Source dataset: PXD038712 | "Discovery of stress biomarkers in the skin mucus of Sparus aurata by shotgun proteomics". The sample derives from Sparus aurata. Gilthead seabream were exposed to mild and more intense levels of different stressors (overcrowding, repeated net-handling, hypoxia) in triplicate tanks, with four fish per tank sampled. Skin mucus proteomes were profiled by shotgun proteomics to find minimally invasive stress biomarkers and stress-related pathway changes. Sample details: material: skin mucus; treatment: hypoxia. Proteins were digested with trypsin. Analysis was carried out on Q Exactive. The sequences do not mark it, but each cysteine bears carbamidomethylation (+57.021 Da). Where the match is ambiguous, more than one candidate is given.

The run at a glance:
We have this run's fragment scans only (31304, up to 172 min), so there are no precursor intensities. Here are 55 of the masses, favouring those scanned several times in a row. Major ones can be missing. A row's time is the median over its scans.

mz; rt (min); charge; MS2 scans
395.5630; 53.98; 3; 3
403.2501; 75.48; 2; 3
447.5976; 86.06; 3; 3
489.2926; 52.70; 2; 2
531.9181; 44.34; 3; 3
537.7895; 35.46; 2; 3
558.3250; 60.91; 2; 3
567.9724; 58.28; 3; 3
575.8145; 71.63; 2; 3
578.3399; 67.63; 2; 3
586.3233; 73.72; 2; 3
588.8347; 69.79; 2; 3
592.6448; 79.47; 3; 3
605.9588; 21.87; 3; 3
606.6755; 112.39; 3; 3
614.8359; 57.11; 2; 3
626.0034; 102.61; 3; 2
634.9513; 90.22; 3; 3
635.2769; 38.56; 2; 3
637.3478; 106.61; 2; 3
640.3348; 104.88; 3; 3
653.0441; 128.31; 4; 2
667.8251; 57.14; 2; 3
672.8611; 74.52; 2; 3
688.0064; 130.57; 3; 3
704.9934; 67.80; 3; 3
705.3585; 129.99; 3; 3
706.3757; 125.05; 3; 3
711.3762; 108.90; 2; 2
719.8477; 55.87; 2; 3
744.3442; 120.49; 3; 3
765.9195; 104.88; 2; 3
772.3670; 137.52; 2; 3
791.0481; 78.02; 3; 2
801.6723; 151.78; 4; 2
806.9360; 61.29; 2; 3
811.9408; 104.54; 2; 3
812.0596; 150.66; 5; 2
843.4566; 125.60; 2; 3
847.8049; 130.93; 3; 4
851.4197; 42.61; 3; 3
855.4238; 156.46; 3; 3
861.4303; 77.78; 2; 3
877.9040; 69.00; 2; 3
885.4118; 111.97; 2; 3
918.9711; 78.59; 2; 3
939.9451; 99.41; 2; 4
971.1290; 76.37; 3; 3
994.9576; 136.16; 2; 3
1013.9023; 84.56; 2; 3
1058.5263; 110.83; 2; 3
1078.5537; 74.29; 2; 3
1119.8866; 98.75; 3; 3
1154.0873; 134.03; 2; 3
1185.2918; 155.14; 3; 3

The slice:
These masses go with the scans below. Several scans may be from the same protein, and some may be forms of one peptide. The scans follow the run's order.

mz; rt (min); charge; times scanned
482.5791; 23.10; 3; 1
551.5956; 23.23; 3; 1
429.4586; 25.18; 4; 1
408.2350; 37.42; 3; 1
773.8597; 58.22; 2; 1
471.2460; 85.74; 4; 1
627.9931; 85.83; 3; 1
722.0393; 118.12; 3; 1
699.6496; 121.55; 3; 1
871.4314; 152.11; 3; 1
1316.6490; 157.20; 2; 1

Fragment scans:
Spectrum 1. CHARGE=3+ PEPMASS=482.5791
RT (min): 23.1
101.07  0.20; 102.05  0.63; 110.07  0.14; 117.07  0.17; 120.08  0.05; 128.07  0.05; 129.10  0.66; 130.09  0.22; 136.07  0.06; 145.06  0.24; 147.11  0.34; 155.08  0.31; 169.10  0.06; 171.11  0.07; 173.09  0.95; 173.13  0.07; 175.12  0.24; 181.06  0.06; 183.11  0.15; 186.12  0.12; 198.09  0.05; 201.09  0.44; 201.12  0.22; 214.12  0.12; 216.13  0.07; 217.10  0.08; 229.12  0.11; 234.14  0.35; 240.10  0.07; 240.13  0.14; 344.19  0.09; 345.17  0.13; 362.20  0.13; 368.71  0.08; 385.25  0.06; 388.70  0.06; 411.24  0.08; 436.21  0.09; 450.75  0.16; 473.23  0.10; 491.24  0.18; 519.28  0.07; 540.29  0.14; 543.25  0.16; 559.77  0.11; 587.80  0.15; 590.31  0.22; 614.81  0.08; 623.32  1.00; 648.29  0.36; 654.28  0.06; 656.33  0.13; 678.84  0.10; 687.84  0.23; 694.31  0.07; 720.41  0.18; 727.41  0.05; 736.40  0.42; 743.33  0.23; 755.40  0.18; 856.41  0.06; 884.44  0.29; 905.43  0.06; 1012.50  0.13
Explained peaks:
y1 +K: 147.11
y2 +S: 234.14
y3 +Q: 362.20
y4 +E: 491.24
y5 +V: 590.31
y10 2+: 587.80
y11 2+ +A: 623.32
y12 2+ +E: 687.84
b2 +AE: 201.09
b7: 743.33
b8 +I: 856.41
y1-H2O: 129.10
y1-NH3: 130.09
y2-H2O: 216.13
y3-H2O: 344.19
y3-NH3: 345.17
y4-H2O: 473.23
y12-H2O 2+: 678.84
a2: 173.09
int VE-CO: 201.12
int VE: 229.12
Imm-Q: 101.07
Imm-E: 102.05
Rank 1: AEAARDEIVEQSK (prob. 0.99)
Source protein: Dehydrogenase/reductase (SDR family) member 12 (LOC115591076, A0A671XD08)

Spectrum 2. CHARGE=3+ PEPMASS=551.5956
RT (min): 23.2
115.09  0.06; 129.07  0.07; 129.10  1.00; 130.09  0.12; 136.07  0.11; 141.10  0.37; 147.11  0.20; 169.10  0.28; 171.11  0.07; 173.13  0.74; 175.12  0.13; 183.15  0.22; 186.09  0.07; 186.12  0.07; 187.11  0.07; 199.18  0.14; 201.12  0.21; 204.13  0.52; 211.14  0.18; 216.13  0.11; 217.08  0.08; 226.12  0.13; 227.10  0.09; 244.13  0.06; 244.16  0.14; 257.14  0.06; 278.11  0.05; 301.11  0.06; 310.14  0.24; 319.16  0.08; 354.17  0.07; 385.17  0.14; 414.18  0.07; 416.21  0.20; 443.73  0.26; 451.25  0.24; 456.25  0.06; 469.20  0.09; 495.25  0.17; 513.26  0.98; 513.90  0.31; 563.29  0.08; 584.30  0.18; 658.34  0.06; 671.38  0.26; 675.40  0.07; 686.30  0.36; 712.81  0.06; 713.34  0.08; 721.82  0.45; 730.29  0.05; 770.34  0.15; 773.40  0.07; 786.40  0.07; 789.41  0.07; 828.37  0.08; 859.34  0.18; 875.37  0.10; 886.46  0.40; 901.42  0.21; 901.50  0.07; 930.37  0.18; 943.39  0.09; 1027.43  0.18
Explained peaks:
y1 +K: 147.11
y2 +G: 204.13
y3 +D: 319.16
y4 +P: 416.21
y5 +P: 513.26
y5 2+: 257.14
y6 +A: 584.30
y7 +E: 713.34
y8 +D: 828.37
y9 +D: 943.39
y14 2+: 686.30
y15 2+ +A: 721.82
y16 2+ +P: 770.34
y16 3+: 513.90
b2 +LP: 211.14
y1-H2O: 129.10
y1-NH3: 130.09
y2-H2O: 186.12
y2-NH3: 187.11
y5-H2O: 495.25
y15-H2O 2+: 712.81
a2: 183.15
int AGG: 186.09
int PAG: 226.12
int GGAD: 301.11
int PPD: 310.14
int PAGGA: 354.17
int PAGGAD: 469.20
Rank 1: LPAGGADKDDEAPPDGK (prob. 0.99)
Source protein: Zgc:77056 (KIAA1143, A0A671VNJ4)

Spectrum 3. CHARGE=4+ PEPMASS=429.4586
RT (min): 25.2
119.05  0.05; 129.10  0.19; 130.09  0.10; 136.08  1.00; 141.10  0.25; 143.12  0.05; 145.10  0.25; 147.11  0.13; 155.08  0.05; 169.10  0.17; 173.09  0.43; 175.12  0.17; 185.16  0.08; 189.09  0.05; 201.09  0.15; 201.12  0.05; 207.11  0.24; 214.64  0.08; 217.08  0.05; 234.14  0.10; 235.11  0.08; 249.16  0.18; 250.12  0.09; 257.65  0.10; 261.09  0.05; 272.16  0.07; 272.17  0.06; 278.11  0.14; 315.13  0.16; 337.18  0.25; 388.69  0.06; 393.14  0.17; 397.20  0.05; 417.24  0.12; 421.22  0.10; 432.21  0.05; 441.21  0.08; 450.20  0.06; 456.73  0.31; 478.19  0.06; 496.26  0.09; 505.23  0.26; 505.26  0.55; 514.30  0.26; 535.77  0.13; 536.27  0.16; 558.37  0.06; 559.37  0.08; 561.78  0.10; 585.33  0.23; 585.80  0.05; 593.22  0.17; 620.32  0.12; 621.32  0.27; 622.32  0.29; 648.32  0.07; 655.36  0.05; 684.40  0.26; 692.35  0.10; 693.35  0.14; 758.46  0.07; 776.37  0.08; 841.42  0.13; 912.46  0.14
Explained peaks:
y1 +K: 147.11
y2 +S: 234.14
y5 +RHQ: 655.36
y7 +AD: 841.42
y7 2+: 421.22
y8 +A: 912.46
y8 2+: 456.73
y9 2+ +P: 505.26
y9 3+: 337.18
b2 +AE: 201.09
b3 +N: 315.13
b4 +Y: 478.19
b5 +D: 593.22
y1-H2O: 129.10
y1-NH3: 130.09
y9-H2O 2+: 496.26
a2: 173.09
a4: 450.20
int PA-CO: 141.10
int PA: 169.10
int NY-CO: 250.12
int NY: 278.11
int NYD: 393.14
int PAADRH: 648.32
Imm-Y: 136.08
Rank 1: AENYDIPAADRHQSK (prob. 0.99)
Source protein: E1 ubiquitin-activating enzyme (uba7, A0A671XK77)

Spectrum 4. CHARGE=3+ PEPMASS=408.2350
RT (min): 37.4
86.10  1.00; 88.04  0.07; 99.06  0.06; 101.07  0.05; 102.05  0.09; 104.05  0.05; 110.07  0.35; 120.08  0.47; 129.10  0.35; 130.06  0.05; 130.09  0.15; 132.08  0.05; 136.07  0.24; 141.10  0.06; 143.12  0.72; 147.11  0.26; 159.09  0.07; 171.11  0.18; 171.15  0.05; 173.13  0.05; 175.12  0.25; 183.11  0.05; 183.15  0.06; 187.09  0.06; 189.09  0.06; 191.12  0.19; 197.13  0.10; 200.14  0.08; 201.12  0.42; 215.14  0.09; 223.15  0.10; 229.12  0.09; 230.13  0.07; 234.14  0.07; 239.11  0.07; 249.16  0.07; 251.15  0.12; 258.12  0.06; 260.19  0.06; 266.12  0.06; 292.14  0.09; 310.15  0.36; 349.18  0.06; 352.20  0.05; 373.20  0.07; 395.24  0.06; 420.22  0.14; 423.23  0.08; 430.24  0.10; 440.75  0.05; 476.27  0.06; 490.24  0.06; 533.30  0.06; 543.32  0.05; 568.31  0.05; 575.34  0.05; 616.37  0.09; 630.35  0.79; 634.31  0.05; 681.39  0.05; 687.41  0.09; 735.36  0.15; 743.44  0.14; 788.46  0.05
Explained peaks:
y1 +R: 175.12
y3 +SS: 349.18
y4 +A: 420.22
y5 +L: 533.30
y6 +P: 630.35
y7 +L: 743.44
y8 2+ +H: 440.75
b2 +AV: 171.11
a2: 143.12
int HL-CO: 223.15
int TH: 239.11
int HL: 251.15
int ATH-H2O: 292.14
int ATH: 310.15
int THL: 352.20
int ATHL: 423.23
Imm-L/I: 86.10
Imm-H: 110.07
Rank 1: AVATHLPLASSR (prob. 0.99)
Source protein: Dehydrogenase/reductase (SDR family) member 12 (LOC115591076, A0A671XD08)

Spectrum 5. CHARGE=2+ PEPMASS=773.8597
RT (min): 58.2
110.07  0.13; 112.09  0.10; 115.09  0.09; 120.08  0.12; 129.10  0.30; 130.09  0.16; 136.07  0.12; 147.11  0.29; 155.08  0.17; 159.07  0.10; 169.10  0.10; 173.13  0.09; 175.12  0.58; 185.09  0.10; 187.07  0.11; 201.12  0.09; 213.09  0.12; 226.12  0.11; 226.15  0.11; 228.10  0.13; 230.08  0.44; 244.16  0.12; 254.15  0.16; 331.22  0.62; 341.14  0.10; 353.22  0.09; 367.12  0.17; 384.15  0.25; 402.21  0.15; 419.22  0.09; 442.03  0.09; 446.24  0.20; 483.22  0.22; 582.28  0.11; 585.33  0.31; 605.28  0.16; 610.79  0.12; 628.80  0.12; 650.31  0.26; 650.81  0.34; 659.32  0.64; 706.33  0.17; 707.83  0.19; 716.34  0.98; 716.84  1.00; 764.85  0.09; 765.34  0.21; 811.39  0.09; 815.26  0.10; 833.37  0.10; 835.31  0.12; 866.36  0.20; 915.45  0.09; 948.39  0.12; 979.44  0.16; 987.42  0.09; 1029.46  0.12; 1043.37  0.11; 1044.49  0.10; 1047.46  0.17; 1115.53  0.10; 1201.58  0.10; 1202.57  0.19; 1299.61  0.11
Explained peaks:
y1 +R: 175.12
y2 +R: 331.22
y3 +D: 446.24
y10 2+: 610.79
y11 2+ +P: 659.32
y12 2+ +N: 716.34
b2 +DN: 230.08
b4 +PG: 384.15
b5 +V: 483.22
b6 +V: 582.28
y6-NH3: 835.31
y7-NH3: 948.39
y8-NH3: 1047.46
y10-H2O: 1202.57
y11-H2O: 1299.61
y11-H2O 2+: 650.31
y11-NH3 2+: 650.81
y12-NH3 2+: 707.83
b4-NH3: 367.12
p-H2O 2+: 764.85
p-NH3 2+: 765.34
int PG: 155.08
int PGV: 254.15
int PGVV: 353.22
Imm-R-NH3: 112.09
y12 2+ 13C: 716.84
Rank 1: DNPGVVLCMDDRR (prob. 0.99)
Source protein: E1 ubiquitin-activating enzyme (uba7, A0A671XK77)

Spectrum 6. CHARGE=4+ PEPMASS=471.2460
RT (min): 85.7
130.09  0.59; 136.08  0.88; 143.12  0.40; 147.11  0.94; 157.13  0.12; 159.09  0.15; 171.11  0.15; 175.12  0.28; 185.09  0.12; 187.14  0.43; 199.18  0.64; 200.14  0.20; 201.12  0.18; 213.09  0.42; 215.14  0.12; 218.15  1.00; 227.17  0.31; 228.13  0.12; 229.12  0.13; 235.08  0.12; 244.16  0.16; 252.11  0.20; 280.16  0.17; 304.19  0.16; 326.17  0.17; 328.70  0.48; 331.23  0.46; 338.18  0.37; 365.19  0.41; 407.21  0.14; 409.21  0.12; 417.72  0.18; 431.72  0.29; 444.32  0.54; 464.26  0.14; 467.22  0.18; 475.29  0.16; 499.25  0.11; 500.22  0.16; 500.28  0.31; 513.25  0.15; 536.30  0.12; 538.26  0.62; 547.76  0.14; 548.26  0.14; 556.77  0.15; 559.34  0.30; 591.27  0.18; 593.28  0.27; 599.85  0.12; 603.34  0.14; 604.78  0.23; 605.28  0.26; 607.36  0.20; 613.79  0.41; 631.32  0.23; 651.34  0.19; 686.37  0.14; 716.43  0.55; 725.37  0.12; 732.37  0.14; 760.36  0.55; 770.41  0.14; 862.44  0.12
Explained peaks:
y1 +K: 147.11
y2 +A: 218.15
y3 +L: 331.23
y4 +L: 444.32
y5 +D: 559.34
y6 2+ +P: 328.70
b2 +IN: 228.13
b3 +H: 365.19
b4 +V: 464.26
b6 +FN: 725.37
b7 2+ +H: 431.72
b8 2+ +Y: 513.25
b9 2+ +S: 556.77
b10 2+ +N: 613.79
y1-NH3: 130.09
y2-NH3: 201.12
b9-H2O 2+: 547.76
b10-H2O 2+: 604.78
b10-NH3 2+: 605.28
a2: 200.14
int PD-CO: 185.09
int LL-CO: 199.18
int PD: 213.09
int LL: 227.17
int DL: 229.12
int NH: 252.11
int PDL: 326.17
Imm-Y: 136.08
b9-H2O 2+ 13C: 548.26
Rank 1: INHVFNHYSNPDLLAK (prob. 0.99)
Source protein: Tumor necrosis factor, alpha-induced protein 8-like 2b (TNFAIP8L2, A0A671VGQ1)

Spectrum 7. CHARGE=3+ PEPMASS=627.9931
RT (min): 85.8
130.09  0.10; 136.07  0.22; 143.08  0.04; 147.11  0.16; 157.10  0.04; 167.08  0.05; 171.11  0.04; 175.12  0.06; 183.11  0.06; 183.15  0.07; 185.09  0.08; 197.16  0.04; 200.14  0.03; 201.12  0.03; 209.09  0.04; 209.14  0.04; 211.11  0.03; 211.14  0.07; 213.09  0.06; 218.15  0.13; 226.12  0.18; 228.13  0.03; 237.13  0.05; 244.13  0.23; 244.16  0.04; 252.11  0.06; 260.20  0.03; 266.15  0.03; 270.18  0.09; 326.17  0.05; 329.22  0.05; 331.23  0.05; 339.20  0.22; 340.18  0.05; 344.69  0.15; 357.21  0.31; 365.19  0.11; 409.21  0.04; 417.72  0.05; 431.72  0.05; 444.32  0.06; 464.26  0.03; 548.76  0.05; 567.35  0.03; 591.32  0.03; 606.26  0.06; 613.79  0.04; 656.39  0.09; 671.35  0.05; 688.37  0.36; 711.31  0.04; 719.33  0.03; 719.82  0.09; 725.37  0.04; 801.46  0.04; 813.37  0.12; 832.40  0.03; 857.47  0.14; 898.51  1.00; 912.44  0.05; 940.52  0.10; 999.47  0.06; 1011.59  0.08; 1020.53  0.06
The same neutral mass as scan 6, in a different charge state and at about the same time. Recurring here: scan 6's b4, b6, b7 2+, b10 2+, y1, y2, y3 and y4.
Explained peaks:
y1 +K: 147.11
y2 +A: 218.15
y3 +L: 331.23
y4 +L: 444.32
y6 +PD: 656.39
y8 +SN: 857.47
y9 +Y: 1020.53
b2 +IN: 228.13
b3 +H: 365.19
b4 +V: 464.26
b6 +FN: 725.37
b7 2+ +H: 431.72
b10 2+ +YSN: 613.79
b12 2+ +PD: 719.82
y1-NH3: 130.09
y2-NH3: 201.12
b2-NH3: 211.11
b12-NH3 2+: 711.31
a2: 200.14
int PDL: 326.17
Imm-Y: 136.07
Rank 1: INHVFNHYSNPDLLAK (prob. 0.99)
Source protein: Tumor necrosis factor, alpha-induced protein 8-like 2b (TNFAIP8L2, A0A671VGQ1)

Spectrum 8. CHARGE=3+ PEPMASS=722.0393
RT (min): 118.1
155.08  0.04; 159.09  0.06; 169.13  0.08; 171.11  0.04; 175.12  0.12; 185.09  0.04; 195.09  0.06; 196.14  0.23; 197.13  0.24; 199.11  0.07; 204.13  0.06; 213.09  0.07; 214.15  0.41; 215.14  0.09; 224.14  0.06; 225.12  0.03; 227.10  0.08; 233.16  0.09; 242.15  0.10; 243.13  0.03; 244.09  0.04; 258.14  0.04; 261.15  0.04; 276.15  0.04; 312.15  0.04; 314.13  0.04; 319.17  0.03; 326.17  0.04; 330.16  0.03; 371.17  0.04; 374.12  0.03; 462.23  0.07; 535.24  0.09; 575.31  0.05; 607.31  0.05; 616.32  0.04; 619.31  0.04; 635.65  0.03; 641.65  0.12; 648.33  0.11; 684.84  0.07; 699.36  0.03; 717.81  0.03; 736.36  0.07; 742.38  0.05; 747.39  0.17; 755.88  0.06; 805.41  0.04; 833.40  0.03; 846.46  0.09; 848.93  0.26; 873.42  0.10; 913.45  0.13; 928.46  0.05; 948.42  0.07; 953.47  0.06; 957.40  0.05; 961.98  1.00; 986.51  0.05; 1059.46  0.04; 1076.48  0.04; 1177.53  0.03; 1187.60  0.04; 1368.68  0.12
Explained peaks:
y1 +R: 175.12
y5: 607.31
y6 +E: 736.36
y12 2+: 755.88
y13 2+ +V: 805.41
y14 2+ +S: 848.93
y15 2+ +E: 913.45
y16 2+ +P: 961.98
y16 3+: 641.65
b2 +QI: 242.15
y16-NH3 2+: 953.47
b2-H2O: 224.14
b2-NH3: 225.12
a2: 214.15
int PE-CO: 199.11
int PE: 227.10
int PES: 314.13
Rank 1: QIPESVNLYLRDEGFVER (prob. 0.90)
Source protein: E1 ubiquitin-activating enzyme (uba7, A0A671XK77)

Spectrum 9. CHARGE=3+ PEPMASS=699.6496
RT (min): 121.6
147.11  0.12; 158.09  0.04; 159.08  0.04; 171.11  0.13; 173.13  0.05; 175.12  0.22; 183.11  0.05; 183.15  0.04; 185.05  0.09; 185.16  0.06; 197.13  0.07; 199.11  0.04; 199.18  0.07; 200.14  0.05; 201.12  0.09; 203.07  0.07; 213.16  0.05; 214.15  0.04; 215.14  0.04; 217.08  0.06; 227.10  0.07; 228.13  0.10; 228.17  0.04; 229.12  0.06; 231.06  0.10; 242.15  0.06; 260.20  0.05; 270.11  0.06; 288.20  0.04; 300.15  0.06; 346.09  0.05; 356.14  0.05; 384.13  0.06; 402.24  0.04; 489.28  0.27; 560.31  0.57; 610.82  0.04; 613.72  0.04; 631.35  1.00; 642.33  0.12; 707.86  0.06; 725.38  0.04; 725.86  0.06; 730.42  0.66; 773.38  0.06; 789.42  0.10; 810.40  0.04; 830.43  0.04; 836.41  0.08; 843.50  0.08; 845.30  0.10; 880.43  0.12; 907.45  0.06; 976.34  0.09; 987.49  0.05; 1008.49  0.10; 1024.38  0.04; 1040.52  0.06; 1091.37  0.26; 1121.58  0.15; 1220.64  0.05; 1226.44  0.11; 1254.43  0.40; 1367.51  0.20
Explained peaks:
y1 +R: 175.12
y2 +L: 288.20
y3 +N: 402.24
y4 +S: 489.28
y5 +A: 560.31
y6 +A: 631.35
y7 +V: 730.42
y8 +I: 843.50
y10 +DY: 1121.58
b2 +DD: 231.06
b3 +D: 346.09
b7: 845.30
b8 +M: 976.34
b9 +D: 1091.37
b10 +Y: 1254.43
b11 +I: 1367.51
y1-NH3: 158.09
a2: 203.07
a10: 1226.44
int AS: 159.08
int VA: 171.11
int IV-CO: 185.16
int NL-CO: 200.14
int IV: 213.16
int DT: 217.08
int NL: 228.13
int VAA: 242.15
int HMD: 384.13
Rank 1: DDDTNFHMDYIVAASNLR (prob. 0.99)
Source protein: E1 ubiquitin-activating enzyme (uba7, A0A671XK77)

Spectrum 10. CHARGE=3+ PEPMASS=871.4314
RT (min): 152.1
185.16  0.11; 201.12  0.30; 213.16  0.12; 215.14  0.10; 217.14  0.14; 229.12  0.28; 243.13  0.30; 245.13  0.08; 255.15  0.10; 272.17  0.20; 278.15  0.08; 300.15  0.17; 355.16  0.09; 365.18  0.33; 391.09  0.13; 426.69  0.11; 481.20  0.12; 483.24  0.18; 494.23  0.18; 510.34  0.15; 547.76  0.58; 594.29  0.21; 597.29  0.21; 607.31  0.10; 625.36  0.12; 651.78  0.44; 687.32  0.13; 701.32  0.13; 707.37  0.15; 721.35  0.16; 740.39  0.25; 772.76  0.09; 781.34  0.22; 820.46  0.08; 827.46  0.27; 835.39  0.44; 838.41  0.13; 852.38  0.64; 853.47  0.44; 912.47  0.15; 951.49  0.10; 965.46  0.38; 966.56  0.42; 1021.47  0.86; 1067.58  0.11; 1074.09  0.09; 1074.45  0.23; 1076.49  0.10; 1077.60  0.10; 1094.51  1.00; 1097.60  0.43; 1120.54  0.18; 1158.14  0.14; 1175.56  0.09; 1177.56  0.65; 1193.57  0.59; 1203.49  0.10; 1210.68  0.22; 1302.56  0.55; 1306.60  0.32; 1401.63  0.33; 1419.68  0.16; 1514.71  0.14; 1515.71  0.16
Explained peaks:
y2 +MK: 278.15
y3 +S: 365.18
y4 +E: 494.23
y5 +L: 607.31
y6 +N: 721.35
y7 +N: 835.39
y8 +W: 1021.47
y9 +V: 1120.54
y10 +G: 1177.56
y11 +E: 1306.60
y12 +L: 1419.68
b2 +TL: 215.14
b8: 781.34
b9 +A: 852.38
b9 2+: 426.69
b10 +L: 965.46
b10 2+: 483.24
b11 +E: 1094.51
b11 2+: 547.76
b12 +V: 1193.57
b12 2+: 597.29
b11-H2O: 1076.49
b12-H2O: 1175.56
int VL-CO: 185.16
int VL: 213.16
int LE: 243.13
int LEG: 300.15
Rank 1: TLGHGDAEALEVLEGVWNNLESMK (prob. 0.90)
Source protein: E1 ubiquitin-activating enzyme (uba7, A0A671XK77)
Apparently also in the isolation window: VEGELRDICDDVLMLLDDHLIK, charge 3, m/z 871.11; its peaks: b2 229.12, y4 510.34, y5 625.36, y6 740.39, y7 853.47, b8 912.47, y8 966.56, y9 1097.60, y10 1210.68, b11 1302.56, b12 1401.63, b13 1514.71

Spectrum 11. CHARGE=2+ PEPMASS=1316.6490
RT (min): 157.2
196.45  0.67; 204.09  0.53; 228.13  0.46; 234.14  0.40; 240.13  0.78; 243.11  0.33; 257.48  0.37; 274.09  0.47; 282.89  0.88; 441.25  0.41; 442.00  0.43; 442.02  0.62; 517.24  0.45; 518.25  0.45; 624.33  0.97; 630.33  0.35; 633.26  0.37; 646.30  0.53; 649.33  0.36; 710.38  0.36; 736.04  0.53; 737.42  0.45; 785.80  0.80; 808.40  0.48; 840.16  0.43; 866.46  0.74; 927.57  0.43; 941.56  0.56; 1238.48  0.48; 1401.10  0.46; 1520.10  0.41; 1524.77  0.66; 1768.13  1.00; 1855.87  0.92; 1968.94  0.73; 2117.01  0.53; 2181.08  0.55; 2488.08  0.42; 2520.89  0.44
Explained peaks:
y2 +SK: 234.14
y5 +YQV: 624.33
y6 +L: 737.42
y7 +E: 866.46
y13: 1524.77
y16 +DDT: 1855.87
y17 +I: 1968.94
b5: 517.24
b3-H2O: 240.13
b6-H2O: 646.30
Rank 1: ASVQMFIDDTTSEILDELYQVSK (prob. 0.90)
Source protein: Tumor necrosis factor, alpha-induced protein 8-like 2b (TNFAIP8L2, A0A671VGQ1)

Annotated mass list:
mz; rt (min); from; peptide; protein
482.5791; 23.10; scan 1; AEAARDEIVEQSK; Dehydrogenase/reductase (SDR family) member 12 (A0A671XD08)
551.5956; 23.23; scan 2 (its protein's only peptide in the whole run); LPAGGADKDDEAPPDGK; Zgc:77056 (A0A671VNJ4) (rests on one peptide)
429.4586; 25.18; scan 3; AENYDIPAADRHQSK; uba7
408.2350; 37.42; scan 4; AVATHLPLASSR; Dehydrogenase/reductase (SDR family) member 12 (A0A671XD08)
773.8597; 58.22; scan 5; DNPGVVLCMDDRR; uba7
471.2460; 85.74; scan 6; INHVFNHYSNPDLLAK; TNFAIP8L2
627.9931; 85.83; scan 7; INHVFNHYSNPDLLAK; TNFAIP8L2
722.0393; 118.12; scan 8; QIPESVNLYLRDEGFVER; uba7
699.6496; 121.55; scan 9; DDDTNFHMDYIVAASNLR; uba7
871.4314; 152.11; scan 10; TLGHGDAEALEVLEGVWNNLESMK; uba7
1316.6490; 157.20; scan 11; ASVQMFIDDTTSEILDELYQVSK; TNFAIP8L2

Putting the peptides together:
- Scans 1 and 4: 2 peptides of Dehydrogenase/reductase (SDR family) member 12 (LOC115591076, A0A671XD08). These scans cover residues 82-94 and 290-301 of its 323 residues.
- Scans 3, 5, 8, 9 and 10: 5 peptides of E1 ubiquitin-activating enzyme (uba7, A0A671XK77). These scans cover residues 181-193, 609-650 and 813-845 of its 1012 residues.
- Scans 6, 7 and 11: 2 peptides of Tumor necrosis factor, alpha-induced protein 8-like 2b (TNFAIP8L2, A0A671VGQ1). These scans cover residues 70-92 and 188-203 of its 231 residues.